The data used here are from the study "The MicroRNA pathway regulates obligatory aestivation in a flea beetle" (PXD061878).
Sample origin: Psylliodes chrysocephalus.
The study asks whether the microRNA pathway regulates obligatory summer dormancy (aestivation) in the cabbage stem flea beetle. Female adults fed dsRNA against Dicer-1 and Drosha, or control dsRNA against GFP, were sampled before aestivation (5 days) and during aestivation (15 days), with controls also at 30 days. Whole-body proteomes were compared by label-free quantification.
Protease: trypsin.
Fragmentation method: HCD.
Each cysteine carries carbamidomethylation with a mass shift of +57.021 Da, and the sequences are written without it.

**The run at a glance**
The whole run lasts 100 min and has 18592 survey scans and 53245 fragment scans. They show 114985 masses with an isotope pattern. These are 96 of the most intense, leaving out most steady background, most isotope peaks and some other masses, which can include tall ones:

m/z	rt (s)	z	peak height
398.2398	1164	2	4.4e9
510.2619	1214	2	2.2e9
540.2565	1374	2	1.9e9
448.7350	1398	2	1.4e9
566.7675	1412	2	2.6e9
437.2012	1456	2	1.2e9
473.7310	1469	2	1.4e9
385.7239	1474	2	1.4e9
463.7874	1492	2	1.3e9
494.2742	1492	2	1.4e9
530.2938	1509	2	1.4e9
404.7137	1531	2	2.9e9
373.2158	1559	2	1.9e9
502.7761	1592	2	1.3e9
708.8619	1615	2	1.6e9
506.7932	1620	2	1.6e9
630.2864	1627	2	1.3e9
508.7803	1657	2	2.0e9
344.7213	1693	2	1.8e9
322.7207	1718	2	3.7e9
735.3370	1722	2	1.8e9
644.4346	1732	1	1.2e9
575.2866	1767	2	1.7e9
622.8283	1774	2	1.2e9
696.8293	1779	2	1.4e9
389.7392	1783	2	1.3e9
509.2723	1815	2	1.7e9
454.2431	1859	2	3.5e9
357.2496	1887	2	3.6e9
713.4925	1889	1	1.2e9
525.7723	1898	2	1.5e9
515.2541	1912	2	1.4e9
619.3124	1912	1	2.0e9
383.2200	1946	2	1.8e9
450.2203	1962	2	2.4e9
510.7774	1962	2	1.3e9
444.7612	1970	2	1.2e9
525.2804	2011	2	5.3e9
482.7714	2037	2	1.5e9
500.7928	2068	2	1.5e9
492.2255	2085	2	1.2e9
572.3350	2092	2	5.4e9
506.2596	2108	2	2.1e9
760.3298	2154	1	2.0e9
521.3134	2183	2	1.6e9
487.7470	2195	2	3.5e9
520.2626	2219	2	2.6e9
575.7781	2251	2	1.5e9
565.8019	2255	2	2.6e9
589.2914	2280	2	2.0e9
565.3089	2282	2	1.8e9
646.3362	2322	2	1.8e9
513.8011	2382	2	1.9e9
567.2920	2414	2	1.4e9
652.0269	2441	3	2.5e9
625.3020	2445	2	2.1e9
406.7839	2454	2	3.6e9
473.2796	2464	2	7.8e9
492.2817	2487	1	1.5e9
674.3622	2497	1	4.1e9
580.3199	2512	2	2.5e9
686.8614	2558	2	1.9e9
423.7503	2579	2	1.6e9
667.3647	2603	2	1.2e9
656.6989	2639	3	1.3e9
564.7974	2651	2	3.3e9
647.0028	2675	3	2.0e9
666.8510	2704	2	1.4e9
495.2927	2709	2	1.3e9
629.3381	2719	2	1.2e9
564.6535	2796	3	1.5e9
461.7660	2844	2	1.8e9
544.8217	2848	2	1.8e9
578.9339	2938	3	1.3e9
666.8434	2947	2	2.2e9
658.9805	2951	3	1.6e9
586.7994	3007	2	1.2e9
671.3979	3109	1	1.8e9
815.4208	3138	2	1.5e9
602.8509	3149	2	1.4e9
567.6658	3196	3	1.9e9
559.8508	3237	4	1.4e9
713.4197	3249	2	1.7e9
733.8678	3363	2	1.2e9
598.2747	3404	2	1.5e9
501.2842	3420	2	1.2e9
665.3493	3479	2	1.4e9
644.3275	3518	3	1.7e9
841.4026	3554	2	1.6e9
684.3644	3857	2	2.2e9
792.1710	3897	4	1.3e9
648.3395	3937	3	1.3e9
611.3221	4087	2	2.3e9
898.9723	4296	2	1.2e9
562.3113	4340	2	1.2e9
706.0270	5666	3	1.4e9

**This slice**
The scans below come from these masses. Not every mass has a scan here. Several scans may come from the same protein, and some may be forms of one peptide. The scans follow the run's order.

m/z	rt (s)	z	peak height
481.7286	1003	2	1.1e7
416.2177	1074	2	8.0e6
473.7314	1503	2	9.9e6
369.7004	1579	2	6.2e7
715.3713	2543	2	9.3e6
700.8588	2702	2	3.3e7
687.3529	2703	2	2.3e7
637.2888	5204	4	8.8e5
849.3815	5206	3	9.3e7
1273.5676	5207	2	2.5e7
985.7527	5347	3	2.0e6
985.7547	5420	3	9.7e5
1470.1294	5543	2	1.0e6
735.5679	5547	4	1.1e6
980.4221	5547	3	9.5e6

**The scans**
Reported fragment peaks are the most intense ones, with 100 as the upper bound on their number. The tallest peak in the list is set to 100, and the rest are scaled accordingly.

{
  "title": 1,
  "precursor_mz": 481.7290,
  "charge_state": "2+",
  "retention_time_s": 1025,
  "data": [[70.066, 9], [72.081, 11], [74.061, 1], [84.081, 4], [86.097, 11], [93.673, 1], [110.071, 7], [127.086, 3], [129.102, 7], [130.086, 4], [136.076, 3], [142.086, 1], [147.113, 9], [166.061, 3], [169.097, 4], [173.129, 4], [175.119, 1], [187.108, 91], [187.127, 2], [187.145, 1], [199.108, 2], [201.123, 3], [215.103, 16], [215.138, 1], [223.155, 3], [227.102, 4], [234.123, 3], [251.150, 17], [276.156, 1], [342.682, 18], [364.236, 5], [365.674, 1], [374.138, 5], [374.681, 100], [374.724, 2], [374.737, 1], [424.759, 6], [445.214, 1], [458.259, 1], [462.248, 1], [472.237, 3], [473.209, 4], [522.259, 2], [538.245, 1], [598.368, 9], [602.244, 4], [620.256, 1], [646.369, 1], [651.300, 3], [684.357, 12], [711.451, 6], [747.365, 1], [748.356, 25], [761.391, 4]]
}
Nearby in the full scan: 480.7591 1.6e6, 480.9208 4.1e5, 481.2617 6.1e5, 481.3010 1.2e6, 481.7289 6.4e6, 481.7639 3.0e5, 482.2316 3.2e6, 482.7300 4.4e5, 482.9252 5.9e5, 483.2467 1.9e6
Fragment annotation: {"147.113": "y1", "276.156": "y2", "522.259": "y4", "651.300": "y5", "748.356": "y6", "374.681": "y6^2+", "215.103": "b2", "129.102": "y1-H2O", "130.086": "y1-NH3", "458.259": "y4-CH4SO", "684.357": "y6-CH4SO", "342.682": "y6-CH4SO^2+", "365.674": "y6-H2O^2+", "187.108": "a2", "199.108": "internal PE-CO", "227.102": "internal PE", "374.138": "internal PEM(+15.99)", "473.209": "internal VPEM(+15.99)", "70.066": "immonium P", "72.081": "immonium V", "84.081": "immonium K-NH3"}
Candidates:
* DVPEM(+15.99)VEK 99%
Protein: Uncharacterized protein (PSYICH_LOCUS2493, A0A9P0CHA6)

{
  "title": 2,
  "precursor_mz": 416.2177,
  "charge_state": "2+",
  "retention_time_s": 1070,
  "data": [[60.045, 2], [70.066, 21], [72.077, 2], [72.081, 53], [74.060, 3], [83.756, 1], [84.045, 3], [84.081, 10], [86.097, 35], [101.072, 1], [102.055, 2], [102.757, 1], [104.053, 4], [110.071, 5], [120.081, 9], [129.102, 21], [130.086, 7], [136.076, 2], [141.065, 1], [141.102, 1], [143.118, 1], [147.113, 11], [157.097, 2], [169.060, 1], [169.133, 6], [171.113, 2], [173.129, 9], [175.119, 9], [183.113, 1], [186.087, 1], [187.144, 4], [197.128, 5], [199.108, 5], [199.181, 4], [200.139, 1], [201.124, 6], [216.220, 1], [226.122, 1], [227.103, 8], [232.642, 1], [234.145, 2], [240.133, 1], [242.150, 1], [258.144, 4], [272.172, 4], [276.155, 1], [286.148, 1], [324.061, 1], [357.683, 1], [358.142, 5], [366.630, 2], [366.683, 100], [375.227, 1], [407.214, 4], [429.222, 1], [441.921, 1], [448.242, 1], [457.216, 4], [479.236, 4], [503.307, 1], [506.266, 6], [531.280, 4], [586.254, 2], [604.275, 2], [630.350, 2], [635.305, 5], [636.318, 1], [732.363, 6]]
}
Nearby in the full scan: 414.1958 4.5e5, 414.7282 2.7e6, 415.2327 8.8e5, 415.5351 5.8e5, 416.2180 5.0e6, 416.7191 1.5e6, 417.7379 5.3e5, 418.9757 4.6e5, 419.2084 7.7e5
Fragment annotation: {"147.113": "y1", "276.155": "y2", "375.227": "y3", "506.266": "y4", "635.305": "y5", "732.363": "y6", "366.683": "y6^2+", "197.128": "b2", "457.216": "b4", "129.102": "y1-H2O", "130.086": "y1-NH3", "258.144": "y2-H2O", "357.683": "y6-H2O^2+", "169.133": "a2", "407.214": "precursor-H2O^2+", "199.108": "internal PE-CO", "227.103": "internal PE", "358.142": "internal PEM", "586.254": "internal PEMVE", "70.066": "immonium P", "72.081": "immonium V", "84.045": "immonium E-H2O", "84.081": "immonium K-NH3", "102.055": "immonium E", "104.053": "immonium M"}
Candidates:
* VPEMVEK 99%
Protein: Uncharacterized protein (PSYICH_LOCUS2493, A0A9P0CHA6)

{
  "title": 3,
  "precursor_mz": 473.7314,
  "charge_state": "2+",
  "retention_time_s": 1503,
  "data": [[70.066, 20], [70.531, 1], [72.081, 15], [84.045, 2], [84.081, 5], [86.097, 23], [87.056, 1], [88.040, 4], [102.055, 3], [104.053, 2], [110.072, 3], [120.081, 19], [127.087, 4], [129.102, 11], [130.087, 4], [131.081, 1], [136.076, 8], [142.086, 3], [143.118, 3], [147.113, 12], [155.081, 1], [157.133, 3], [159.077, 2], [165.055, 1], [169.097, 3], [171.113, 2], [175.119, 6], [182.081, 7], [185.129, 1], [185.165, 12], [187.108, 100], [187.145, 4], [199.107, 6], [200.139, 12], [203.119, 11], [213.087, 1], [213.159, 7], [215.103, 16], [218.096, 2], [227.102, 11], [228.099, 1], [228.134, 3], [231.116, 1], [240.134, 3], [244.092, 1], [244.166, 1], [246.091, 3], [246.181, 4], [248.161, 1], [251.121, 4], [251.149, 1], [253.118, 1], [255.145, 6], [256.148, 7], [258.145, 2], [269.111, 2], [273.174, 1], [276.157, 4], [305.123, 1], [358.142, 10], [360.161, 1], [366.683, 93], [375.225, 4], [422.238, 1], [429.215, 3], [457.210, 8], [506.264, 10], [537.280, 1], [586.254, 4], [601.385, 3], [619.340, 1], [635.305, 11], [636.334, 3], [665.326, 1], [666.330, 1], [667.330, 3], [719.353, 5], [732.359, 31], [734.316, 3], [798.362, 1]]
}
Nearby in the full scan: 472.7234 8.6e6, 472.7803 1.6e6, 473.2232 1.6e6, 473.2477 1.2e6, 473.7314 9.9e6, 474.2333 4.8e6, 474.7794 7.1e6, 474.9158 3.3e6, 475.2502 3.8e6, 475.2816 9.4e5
Against scan 1, the neutral mass is about 16.00 Da lighter. Recurring here: scan 1's b2, y1 and y2. Moved by the same mass, divided by the ion's charge: that scan's y4 to 506.264, y5 to 635.305, y6 to 732.359, y6^2+ to 366.683.
Fragment annotation: {"147.113": "y1", "276.157": "y2", "375.225": "y3", "506.264": "y4", "635.305": "y5", "732.359": "y6", "366.683": "y6^2+", "215.103": "b2", "129.102": "y1-H2O", "130.087": "y1-NH3", "258.145": "y2-H2O", "88.040": "a1", "187.108": "a2", "199.107": "internal PE-CO", "227.102": "internal PE", "231.116": "internal MV", "358.142": "internal PEM", "360.161": "internal EMV", "457.210": "internal VPEM", "586.254": "internal PEMVE", "70.066": "immonium P", "72.081": "immonium V", "84.045": "immonium E-H2O", "84.081": "immonium K-NH3", "102.055": "immonium E", "104.053": "immonium M"}
Candidates:
* DVPEMVEK 99%
Protein: Uncharacterized protein (PSYICH_LOCUS2493, A0A9P0CHA6)

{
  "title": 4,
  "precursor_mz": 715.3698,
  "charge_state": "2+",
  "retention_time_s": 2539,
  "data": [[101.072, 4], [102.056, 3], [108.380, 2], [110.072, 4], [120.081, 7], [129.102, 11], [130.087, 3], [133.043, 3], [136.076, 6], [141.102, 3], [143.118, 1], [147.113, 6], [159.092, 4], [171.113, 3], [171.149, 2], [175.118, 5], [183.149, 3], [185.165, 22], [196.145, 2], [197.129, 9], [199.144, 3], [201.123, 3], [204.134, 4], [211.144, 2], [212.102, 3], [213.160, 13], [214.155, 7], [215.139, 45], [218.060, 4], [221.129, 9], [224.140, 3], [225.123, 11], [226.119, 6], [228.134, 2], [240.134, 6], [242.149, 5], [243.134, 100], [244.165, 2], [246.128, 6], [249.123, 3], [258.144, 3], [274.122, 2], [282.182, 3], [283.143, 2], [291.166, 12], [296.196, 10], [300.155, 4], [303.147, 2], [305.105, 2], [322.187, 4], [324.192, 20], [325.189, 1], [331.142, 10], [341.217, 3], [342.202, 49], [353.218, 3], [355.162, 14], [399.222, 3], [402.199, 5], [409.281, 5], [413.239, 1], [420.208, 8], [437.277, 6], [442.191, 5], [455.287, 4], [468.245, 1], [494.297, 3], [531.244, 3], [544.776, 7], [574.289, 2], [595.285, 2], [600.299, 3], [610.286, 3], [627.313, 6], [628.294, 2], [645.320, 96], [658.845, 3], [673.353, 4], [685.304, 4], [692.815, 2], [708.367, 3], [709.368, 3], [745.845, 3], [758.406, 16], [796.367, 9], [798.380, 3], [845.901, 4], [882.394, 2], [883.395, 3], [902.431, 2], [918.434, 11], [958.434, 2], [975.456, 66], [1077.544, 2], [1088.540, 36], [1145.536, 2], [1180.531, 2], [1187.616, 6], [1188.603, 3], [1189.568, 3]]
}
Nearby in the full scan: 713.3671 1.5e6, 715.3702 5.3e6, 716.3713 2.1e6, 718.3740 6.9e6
Fragment annotation: no ion series assigned
Candidates: no reliable match

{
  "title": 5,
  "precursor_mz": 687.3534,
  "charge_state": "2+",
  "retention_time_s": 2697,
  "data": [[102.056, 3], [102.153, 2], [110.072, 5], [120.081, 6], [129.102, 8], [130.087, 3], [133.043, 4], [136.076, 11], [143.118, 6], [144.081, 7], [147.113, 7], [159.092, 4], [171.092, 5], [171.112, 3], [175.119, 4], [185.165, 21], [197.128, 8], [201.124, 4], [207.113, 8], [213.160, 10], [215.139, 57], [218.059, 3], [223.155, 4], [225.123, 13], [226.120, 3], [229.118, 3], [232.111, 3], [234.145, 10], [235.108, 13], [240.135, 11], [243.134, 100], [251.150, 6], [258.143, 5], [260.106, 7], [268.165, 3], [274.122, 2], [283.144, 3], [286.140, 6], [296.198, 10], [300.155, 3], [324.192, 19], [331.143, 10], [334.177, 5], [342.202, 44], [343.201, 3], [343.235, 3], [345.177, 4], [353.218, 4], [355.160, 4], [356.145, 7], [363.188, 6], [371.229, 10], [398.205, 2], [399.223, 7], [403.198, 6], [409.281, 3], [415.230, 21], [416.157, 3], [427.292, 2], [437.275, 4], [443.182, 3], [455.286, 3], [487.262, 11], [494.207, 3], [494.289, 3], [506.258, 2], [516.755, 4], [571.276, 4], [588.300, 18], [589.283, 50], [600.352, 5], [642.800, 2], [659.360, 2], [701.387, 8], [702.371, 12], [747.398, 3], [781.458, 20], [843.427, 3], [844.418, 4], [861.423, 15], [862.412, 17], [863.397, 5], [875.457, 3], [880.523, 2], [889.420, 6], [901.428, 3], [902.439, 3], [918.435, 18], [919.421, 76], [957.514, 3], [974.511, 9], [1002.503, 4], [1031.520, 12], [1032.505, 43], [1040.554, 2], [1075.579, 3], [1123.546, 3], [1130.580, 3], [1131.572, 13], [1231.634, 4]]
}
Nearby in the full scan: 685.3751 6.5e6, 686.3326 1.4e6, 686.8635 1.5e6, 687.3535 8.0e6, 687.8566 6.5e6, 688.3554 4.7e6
Fragment annotation: {"147.113": "y1", "234.145": "y2", "363.188": "y3", "589.283": "y5", "702.371": "y6", "919.421": "y8", "1032.505": "y9", "516.755": "y9^2+", "1131.572": "y10", "243.134": "b2", "342.202": "b3", "455.286": "b4", "129.102": "y1-H2O", "130.087": "y1-NH3", "345.177": "y3-H2O", "571.276": "y5-H2O", "225.123": "b2-H2O", "324.192": "b3-H2O", "437.275": "b4-H2O", "102.056": "a1", "215.139": "a2", "427.292": "a4", "143.118": "internal IG-CO", "171.112": "internal IG", "185.165": "internal LV-CO", "213.160": "internal LV", "218.059": "internal GC", "274.122": "internal CL", "331.143": "internal IGC", "356.145": "internal PQ(+0.98)E", "133.043": "immonium C(cam)"}
Candidates:
* ELVIGCLPQ(+0.98)ESK 98%
Protein: Uncharacterized protein (PSYICH_LOCUS2493, A0A9P0CHA6)

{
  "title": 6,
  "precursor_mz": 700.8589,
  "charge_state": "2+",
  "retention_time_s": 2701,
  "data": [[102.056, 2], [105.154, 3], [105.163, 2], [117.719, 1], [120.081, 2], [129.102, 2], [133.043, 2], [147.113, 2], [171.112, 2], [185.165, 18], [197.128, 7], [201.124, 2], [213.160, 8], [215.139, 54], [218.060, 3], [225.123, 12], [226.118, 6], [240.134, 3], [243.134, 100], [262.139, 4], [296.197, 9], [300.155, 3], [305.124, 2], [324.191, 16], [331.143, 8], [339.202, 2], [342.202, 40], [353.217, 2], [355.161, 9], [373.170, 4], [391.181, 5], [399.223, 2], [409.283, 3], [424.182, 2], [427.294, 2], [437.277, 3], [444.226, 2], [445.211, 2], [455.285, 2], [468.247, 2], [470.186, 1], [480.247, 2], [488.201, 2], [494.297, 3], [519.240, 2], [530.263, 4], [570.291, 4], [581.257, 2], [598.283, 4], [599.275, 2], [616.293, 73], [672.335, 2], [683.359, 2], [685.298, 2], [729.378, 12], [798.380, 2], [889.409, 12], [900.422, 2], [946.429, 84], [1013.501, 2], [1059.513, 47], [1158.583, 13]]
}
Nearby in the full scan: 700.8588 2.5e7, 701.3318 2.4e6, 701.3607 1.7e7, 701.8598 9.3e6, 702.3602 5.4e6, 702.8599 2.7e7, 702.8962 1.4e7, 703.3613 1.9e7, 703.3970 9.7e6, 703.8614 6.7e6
Compared with scan 5, the neutral mass is about 27.01 Da heavier. The peaks in common include that scan's b2, b3, b4 and y1. Moved by the same mass, divided by the ion's charge: that scan's y5 to 616.293, y6 to 729.378, y8 to 946.429, y9 to 1059.513, y9^2+ to 530.263.
Fragment annotation: {"147.113": "y1", "262.139": "y2", "391.181": "y3", "519.240": "y4", "616.293": "y5", "729.378": "y6", "889.409": "y7", "445.211": "y7^2+", "946.429": "y8", "1059.513": "y9", "530.263": "y9^2+", "1158.583": "y10", "243.134": "b2", "342.202": "b3", "455.285": "b4", "672.335": "b6", "129.102": "y1-H2O", "373.170": "y3-H2O", "598.283": "y5-H2O", "225.123": "b2-H2O", "324.191": "b3-H2O", "437.277": "b4-H2O", "494.297": "b5-H2O", "102.056": "a1", "215.139": "a2", "427.294": "a4", "171.112": "internal IG", "185.165": "internal LV-CO", "213.160": "internal LV", "218.060": "internal GC", "226.118": "internal PQ", "331.143": "internal IGC", "339.202": "internal LPQ", "355.161": "internal PQE", "444.226": "internal IGCL", "468.247": "internal LPQE", "470.186": "internal PQES(+27.99)", "133.043": "immonium C(cam)"}
Candidates:
* ELVIGCLPQES(+27.99)K 90%
Protein: Uncharacterized protein (PSYICH_LOCUS2493, A0A9P0CHA6)

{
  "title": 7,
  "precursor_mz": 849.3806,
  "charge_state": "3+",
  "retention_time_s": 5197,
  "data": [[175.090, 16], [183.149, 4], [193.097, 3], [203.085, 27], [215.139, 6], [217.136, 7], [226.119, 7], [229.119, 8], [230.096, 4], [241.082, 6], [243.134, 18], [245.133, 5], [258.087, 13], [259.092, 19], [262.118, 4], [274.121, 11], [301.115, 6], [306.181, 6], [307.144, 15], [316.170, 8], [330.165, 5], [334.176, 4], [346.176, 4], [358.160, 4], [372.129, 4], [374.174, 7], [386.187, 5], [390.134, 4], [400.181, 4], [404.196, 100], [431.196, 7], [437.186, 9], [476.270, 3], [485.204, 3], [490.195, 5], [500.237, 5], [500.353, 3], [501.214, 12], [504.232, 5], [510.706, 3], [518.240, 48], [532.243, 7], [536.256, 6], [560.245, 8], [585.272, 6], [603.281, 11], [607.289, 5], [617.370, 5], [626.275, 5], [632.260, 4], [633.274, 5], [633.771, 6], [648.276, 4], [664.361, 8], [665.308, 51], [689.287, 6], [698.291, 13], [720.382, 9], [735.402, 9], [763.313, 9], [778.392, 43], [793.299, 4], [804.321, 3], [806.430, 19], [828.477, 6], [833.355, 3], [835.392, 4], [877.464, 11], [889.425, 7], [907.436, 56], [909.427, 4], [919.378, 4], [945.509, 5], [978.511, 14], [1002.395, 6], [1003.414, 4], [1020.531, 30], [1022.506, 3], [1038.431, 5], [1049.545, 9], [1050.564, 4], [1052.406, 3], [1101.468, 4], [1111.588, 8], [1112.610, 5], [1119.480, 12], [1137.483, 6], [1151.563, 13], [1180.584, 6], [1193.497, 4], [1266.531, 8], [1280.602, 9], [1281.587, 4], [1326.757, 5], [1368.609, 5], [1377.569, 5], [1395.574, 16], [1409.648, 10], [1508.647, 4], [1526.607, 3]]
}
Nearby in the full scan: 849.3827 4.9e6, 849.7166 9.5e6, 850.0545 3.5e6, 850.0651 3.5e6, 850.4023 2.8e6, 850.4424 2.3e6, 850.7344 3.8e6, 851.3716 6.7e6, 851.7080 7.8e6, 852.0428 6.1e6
Fragment annotation: {"307.144": "y2", "404.196": "y3", "518.240": "y4", "665.308": "y5", "778.392": "y6", "907.436": "y7", "1151.563": "y9", "1280.602": "y10", "1409.648": "y11", "203.085": "b2", "316.170": "b3", "431.196": "b4", "532.243": "b5", "603.281": "b6", "763.313": "b7", "1038.431": "b10", "1137.483": "b11", "1266.531": "b12", "1395.574": "b13", "1526.607": "b14", "386.187": "y3-H2O", "501.214": "y4-NH3", "648.276": "y5-NH3", "889.425": "y7-H2O", "585.272": "b6-H2O", "1119.480": "b11-H2O", "1377.569": "b13-H2O", "175.090": "a2", "215.139": "internal LE-CO", "217.136": "internal MI-CO", "229.119": "internal ID", "241.082": "internal EE-H2O", "243.134": "internal LE", "245.133": "internal MI", "259.092": "internal EE", "262.118": "internal FN", "330.165": "internal IDT", "358.160": "internal VEE", "374.174": "internal EML", "390.134": "internal EEM"}
Candidates:
* AMIDTACSSTVEEMLEIFNPCK 99%
Protein: Uncharacterized protein (PSYICH_LOCUS2493, A0A9P0CHA6)

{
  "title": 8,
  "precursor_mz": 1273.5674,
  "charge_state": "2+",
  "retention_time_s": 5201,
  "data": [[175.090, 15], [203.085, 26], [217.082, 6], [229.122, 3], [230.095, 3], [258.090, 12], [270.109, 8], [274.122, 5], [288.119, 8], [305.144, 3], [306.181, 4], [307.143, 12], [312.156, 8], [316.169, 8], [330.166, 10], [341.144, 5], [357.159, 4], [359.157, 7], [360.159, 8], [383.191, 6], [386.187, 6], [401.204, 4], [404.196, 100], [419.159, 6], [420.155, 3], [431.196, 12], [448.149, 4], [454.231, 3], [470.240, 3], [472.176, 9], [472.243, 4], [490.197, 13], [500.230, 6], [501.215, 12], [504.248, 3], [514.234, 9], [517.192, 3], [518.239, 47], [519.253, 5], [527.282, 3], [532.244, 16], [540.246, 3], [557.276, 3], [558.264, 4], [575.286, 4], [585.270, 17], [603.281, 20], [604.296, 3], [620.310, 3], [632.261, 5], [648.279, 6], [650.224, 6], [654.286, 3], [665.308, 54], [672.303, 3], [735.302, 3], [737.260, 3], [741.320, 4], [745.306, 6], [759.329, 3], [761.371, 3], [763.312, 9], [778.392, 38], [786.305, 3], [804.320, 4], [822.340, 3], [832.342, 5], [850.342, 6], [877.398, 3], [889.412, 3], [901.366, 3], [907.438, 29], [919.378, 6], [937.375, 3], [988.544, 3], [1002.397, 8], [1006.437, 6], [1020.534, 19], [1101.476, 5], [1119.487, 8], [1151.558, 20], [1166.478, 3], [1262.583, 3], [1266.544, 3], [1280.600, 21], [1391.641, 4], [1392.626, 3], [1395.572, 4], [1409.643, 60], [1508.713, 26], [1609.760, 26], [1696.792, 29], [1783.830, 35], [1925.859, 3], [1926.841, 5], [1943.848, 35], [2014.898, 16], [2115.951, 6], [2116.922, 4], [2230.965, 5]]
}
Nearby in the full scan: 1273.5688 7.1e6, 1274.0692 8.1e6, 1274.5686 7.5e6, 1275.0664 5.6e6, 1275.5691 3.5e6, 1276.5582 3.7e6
Same neutral mass as scan 7, at another charge and at about the same time. The peaks in common include scan 7's y3, y4, y5, y6, y7, y9, y10 and y11.
Fragment annotation: {"307.143": "y2", "404.196": "y3", "518.239": "y4", "665.308": "y5", "778.392": "y6", "907.438": "y7", "1151.558": "y9", "1280.600": "y10", "1409.643": "y11", "1508.713": "y12", "1609.760": "y13", "1696.792": "y14", "1783.830": "y15", "1943.848": "y16", "2014.898": "y17", "2115.951": "y18", "2230.965": "y19", "203.085": "b2", "316.169": "b3", "431.196": "b4", "532.244": "b5", "603.281": "b6", "763.312": "b7", "850.342": "b8", "937.375": "b9", "1266.544": "b12", "1395.572": "b13", "386.187": "y3-H2O", "500.230": "y4-H2O", "501.215": "y4-NH3", "648.279": "y5-NH3", "761.371": "y6-NH3", "1262.583": "y10-H2O", "1391.641": "y11-H2O", "1392.626": "y11-NH3", "1925.859": "y16-H2O", "1926.841": "y16-NH3", "514.234": "b5-H2O", "585.270": "b6-H2O", "745.306": "b7-H2O", "1119.487": "b11-H2O", "175.090": "a2", "504.248": "a5", "575.286": "a6", "217.082": "internal DT", "230.095": "internal PC-CO", "258.090": "internal PC", "270.109": "internal DTA-H2O", "288.119": "internal DTA", "312.156": "internal IDT-H2O", "330.166": "internal IDT", "360.159": "internal MID", "401.204": "internal IDTA", "420.155": "internal TACS", "448.149": "internal DTAC"}
Candidates:
* AMIDTACSSTVEEMLEIFNPCK 99%
Protein: Uncharacterized protein (PSYICH_LOCUS2493, A0A9P0CHA6)

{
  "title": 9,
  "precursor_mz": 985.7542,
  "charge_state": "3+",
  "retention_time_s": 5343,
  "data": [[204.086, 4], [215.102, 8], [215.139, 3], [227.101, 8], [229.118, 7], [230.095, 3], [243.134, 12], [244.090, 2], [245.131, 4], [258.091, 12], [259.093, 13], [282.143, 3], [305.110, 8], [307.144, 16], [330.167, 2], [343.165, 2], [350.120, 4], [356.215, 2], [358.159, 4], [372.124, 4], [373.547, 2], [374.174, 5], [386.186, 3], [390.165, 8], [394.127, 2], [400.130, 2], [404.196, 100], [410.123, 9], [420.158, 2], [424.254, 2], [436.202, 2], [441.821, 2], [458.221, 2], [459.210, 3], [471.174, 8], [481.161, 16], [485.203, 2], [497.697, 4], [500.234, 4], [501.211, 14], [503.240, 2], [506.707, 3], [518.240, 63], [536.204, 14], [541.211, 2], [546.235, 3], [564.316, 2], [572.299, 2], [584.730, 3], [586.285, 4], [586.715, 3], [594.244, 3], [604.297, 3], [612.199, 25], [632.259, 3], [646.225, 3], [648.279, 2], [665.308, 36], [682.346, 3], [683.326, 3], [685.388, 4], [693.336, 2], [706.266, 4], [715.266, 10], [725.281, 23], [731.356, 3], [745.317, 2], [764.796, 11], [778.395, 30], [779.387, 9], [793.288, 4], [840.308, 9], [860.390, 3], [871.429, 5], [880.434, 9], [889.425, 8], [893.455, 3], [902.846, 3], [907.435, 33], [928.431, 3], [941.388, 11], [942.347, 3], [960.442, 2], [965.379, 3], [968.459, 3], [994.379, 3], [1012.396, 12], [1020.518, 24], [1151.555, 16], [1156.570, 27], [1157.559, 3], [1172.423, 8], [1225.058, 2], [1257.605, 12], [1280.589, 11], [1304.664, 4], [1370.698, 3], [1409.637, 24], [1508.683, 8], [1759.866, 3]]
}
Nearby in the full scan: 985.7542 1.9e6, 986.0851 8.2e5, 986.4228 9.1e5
Compared with scan 8, this peptide measures about 409.12 Da heavier. Recurring here: scan 8's y3, y4, y5, y6, y7, y9, y10 and y11. Moved by the same mass: scan 8's b2 to 612.199 (b5 here), b3 to 725.281 (b6 here), b4 to 840.308 (b7 here), b6 to 1012.396 (b9 here), b7 to 1172.423 (b10 here).
Fragment annotation: {"307.144": "y2", "404.196": "y3", "518.240": "y4", "665.308": "y5", "778.395": "y6", "907.435": "y7", "1020.518": "y8", "1151.555": "y9", "1280.589": "y10", "1409.637": "y11", "410.123": "b3", "481.161": "b4", "612.199": "b5", "725.281": "b6", "840.308": "b7", "1012.396": "b9", "1172.423": "b10", "386.186": "y3-H2O", "501.211": "y4-NH3", "648.279": "y5-NH3", "889.425": "y7-H2O", "994.379": "b9-H2O", "215.139": "internal LE-CO", "229.118": "internal ID", "230.095": "internal PC-CO", "243.134": "internal LE", "245.131": "internal MI", "258.091": "internal PC", "259.093": "internal EE", "330.167": "internal IDT", "356.215": "internal LEI", "358.159": "internal VEE", "374.174": "internal EML", "459.210": "internal TVEE"}
Candidates:
* M(+15.99)MMAMIDTACSSTVEEMLEIFNPCK 55%
* MMM(+15.99)AMIDTACSSTVEEMLEIFNPCK 25%
* MM(+15.99)MAMIDTACSSTVEEMLEIFNPCK 20%
Protein: Uncharacterized protein (PSYICH_LOCUS2493, A0A9P0CHA6)

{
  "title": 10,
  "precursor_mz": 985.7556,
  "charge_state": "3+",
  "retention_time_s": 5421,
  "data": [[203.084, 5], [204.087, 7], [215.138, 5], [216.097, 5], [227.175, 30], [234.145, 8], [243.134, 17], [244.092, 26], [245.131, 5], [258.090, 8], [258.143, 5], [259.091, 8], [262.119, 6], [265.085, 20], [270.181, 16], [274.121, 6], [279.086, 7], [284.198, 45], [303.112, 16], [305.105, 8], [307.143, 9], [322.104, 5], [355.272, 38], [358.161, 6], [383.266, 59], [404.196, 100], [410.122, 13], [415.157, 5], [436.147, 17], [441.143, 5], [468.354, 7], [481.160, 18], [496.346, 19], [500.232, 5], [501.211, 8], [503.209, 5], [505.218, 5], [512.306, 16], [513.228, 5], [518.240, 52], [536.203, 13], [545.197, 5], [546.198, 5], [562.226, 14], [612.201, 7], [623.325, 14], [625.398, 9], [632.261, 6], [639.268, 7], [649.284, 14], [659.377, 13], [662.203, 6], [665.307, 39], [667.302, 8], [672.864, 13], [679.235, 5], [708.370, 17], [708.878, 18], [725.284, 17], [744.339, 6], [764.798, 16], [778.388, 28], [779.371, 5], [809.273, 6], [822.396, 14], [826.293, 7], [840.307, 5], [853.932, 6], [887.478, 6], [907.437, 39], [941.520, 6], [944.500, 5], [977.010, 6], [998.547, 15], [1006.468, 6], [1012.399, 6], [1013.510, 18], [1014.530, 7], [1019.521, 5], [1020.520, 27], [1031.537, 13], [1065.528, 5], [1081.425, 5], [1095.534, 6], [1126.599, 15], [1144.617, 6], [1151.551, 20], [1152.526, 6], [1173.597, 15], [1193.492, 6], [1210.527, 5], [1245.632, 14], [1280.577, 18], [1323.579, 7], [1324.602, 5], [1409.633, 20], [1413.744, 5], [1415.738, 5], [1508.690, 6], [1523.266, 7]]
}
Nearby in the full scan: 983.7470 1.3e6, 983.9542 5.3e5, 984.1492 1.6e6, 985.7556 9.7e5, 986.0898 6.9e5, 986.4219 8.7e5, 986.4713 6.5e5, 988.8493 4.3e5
Fragment annotation: {"307.143": "y2", "404.196": "y3", "518.240": "y4", "665.307": "y5", "778.388": "y6", "907.437": "y7", "1020.520": "y8", "1151.551": "y9", "1280.577": "y10", "1409.633": "y11", "1508.690": "y12", "279.086": "b2", "410.122": "b3", "481.160": "b4", "612.201": "b5", "725.284": "b6", "840.307": "b7", "1012.399": "b9", "501.211": "y4-NH3", "358.161": "internal VEE", "436.147": "internal CSST"}
Candidates:
* MM(+15.99)MAMIDTACSSTVEEMLEIFNPCK 40%
* M(+15.99)MMAMIDTACSSTVEEMLEIFNPCK 40%
* MMM(+15.99)AMIDTACSSTVEEMLEIFNPCK 15%
Protein: Uncharacterized protein (PSYICH_LOCUS2493, A0A9P0CHA6)

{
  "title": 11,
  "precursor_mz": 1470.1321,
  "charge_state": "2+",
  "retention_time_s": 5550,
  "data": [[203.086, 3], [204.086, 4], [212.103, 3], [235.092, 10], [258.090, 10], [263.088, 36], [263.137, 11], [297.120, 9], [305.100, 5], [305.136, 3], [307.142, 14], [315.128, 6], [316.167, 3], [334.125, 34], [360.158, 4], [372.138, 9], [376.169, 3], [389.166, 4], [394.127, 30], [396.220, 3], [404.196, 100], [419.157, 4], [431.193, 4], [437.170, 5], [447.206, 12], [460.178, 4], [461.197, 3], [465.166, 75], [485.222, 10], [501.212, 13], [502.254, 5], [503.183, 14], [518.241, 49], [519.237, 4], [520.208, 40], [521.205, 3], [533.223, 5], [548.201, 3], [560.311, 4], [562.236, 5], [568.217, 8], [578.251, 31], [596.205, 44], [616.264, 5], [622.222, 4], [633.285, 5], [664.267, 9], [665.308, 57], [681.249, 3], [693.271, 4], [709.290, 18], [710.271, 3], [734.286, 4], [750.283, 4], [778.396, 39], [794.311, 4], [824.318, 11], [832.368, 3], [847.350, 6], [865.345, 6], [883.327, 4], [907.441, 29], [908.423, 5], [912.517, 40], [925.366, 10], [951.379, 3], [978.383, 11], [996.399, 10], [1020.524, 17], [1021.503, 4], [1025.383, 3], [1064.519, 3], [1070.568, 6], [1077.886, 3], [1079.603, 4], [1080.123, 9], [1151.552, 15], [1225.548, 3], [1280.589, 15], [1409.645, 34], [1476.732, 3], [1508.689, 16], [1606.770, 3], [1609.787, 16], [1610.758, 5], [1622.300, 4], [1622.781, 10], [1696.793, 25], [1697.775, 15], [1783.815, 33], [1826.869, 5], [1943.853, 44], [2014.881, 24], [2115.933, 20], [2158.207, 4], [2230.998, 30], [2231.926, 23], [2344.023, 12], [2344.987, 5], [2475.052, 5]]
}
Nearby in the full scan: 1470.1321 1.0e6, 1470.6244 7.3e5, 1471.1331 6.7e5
Relative to scan 8, this peptide measures about 393.13 Da heavier. The peaks in common include scan 8's y11, y12, y14, y15, y16, y17, y18 and y19. Shifted by that mass: scan 8's b2 to 596.205 (b5 here), b3 to 709.290 (b6 here), b4 to 824.318 (b7 here), b5 to 925.366 (b8 here), b6 to 996.399 (b9 here).
Fragment annotation: {"307.142": "y2", "404.196": "y3", "518.241": "y4", "665.308": "y5", "778.396": "y6", "907.441": "y7", "1020.524": "y8", "1151.552": "y9", "1280.589": "y10", "1409.645": "y11", "1508.689": "y12", "1696.793": "y14", "1783.815": "y15", "1943.853": "y16", "2014.881": "y17", "2115.933": "y18", "2230.998": "y19", "2344.023": "y20", "2475.052": "y21", "263.088": "b2", "394.127": "b3", "465.166": "b4", "596.205": "b5", "709.290": "b6", "824.318": "b7", "925.366": "b8", "996.399": "b9", "501.212": "y4-NH3", "978.383": "b9-H2O", "235.092": "a2", "437.170": "a4", "203.086": "internal MA", "212.103": "internal NP", "258.090": "internal PC", "316.167": "internal AMI", "334.125": "internal MMA", "360.158": "internal MID", "431.193": "internal AMID", "447.206": "internal MAMI"}
Candidates:
* MMMAMIDTACSSTVEEMLEIFNPCK 99%
Protein: Uncharacterized protein (PSYICH_LOCUS2493, A0A9P0CHA6)

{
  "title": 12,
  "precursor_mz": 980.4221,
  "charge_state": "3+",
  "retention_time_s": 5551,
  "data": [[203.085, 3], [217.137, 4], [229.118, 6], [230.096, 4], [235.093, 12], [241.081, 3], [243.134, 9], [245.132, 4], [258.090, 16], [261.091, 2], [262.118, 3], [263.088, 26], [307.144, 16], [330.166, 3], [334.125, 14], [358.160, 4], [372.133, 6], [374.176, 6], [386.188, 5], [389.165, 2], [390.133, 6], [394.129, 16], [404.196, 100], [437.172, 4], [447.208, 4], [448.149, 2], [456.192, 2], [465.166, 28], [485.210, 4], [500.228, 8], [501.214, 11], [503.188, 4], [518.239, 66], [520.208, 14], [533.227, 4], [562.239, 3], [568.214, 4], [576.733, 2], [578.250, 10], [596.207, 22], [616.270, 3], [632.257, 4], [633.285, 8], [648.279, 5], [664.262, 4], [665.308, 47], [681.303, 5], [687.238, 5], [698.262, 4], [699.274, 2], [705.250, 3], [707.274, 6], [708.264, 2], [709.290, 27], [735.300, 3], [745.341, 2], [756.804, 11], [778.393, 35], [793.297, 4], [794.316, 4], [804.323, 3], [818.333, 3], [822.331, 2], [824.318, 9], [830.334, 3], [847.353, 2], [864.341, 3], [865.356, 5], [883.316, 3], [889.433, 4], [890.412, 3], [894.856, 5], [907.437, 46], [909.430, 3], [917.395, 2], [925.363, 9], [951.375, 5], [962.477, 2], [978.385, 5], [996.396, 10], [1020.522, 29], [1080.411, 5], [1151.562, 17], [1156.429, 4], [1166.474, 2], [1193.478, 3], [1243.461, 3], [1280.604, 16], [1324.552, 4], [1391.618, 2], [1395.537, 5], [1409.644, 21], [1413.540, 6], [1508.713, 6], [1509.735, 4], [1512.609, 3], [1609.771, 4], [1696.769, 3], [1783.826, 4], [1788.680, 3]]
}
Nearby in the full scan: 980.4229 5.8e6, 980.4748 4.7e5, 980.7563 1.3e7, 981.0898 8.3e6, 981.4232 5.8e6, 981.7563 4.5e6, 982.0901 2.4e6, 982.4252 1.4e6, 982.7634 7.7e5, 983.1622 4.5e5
The same neutral mass as scan 11, at another charge and at about the same time. The peaks in common include that scan's y6, y7, y8, y9, y10, y11, y12 and y15.
Fragment annotation: {"307.144": "y2", "404.196": "y3", "518.239": "y4", "665.308": "y5", "778.393": "y6", "907.437": "y7", "1020.522": "y8", "1151.562": "y9", "1280.604": "y10", "1409.644": "y11", "1508.713": "y12", "1609.771": "y13", "1783.826": "y15", "263.088": "b2", "394.129": "b3", "465.166": "b4", "596.207": "b5", "709.290": "b6", "824.318": "b7", "925.363": "b8", "996.396": "b9", "1156.429": "b10", "1243.461": "b11", "386.188": "y3-H2O", "500.228": "y4-H2O", "501.214": "y4-NH3", "648.279": "y5-NH3", "890.412": "y7-NH3", "978.385": "b9-H2O", "1413.540": "b13-H2O", "1512.609": "b14-H2O", "235.093": "a2", "437.172": "a4", "568.214": "a5", "203.085": "internal MA", "217.137": "internal MI-CO", "229.118": "internal ID", "230.096": "internal PC-CO", "243.134": "internal LE", "245.132": "internal MI", "258.090": "internal PC", "261.091": "internal EM", "262.118": "internal FN", "330.166": "internal IDT", "334.125": "internal MMA", "358.160": "internal VEE", "372.133": "internal NPC", "374.176": "internal EML", "390.133": "internal EEM", "447.208": "internal MAMI", "448.149": "internal DTAC"}
Candidates:
* MMMAMIDTACSSTVEEMLEIFNPCK 99%
Protein: Uncharacterized protein (PSYICH_LOCUS2493, A0A9P0CHA6)

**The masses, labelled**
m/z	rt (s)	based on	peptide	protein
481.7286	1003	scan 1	DVPEM(+15.99)VEK	Uncharacterized protein (A0A9P0CHA6)
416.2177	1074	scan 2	VPEMVEK	Uncharacterized protein (A0A9P0CHA6)
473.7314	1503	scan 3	DVPEMVEK	Uncharacterized protein (A0A9P0CHA6)
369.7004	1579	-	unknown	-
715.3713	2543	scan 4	unknown	-
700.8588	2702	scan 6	ELVIGCLPQES(+27.99)K	Uncharacterized protein (A0A9P0CHA6)
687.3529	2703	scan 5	ELVIGCLPQ(+0.98)ESK	Uncharacterized protein (A0A9P0CHA6)
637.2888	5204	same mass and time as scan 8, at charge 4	AMIDTACSSTVEEMLEIFNPCK	Uncharacterized protein (A0A9P0CHA6)
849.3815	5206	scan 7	AMIDTACSSTVEEMLEIFNPCK	Uncharacterized protein (A0A9P0CHA6)
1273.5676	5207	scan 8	AMIDTACSSTVEEMLEIFNPCK	Uncharacterized protein (A0A9P0CHA6)
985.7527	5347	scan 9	M(+15.99)MMAMIDTACSSTVEEMLEIFNPCK (site uncertain)	Uncharacterized protein (A0A9P0CHA6)
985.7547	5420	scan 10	MM(+15.99)MAMIDTACSSTVEEMLEIFNPCK (site uncertain)	Uncharacterized protein (A0A9P0CHA6)
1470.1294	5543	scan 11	MMMAMIDTACSSTVEEMLEIFNPCK	Uncharacterized protein (A0A9P0CHA6)
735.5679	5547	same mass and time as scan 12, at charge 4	MMMAMIDTACSSTVEEMLEIFNPCK	Uncharacterized protein (A0A9P0CHA6)
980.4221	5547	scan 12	MMMAMIDTACSSTVEEMLEIFNPCK	Uncharacterized protein (A0A9P0CHA6)

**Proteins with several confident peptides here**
- Scans 1, 2, 3, 5, 6, 7, 8, 9, 10, 11 and 12: 5 peptides of Uncharacterized protein (PSYICH_LOCUS2493, A0A9P0CHA6). These scans cover residues 106-150 of its 227 residues.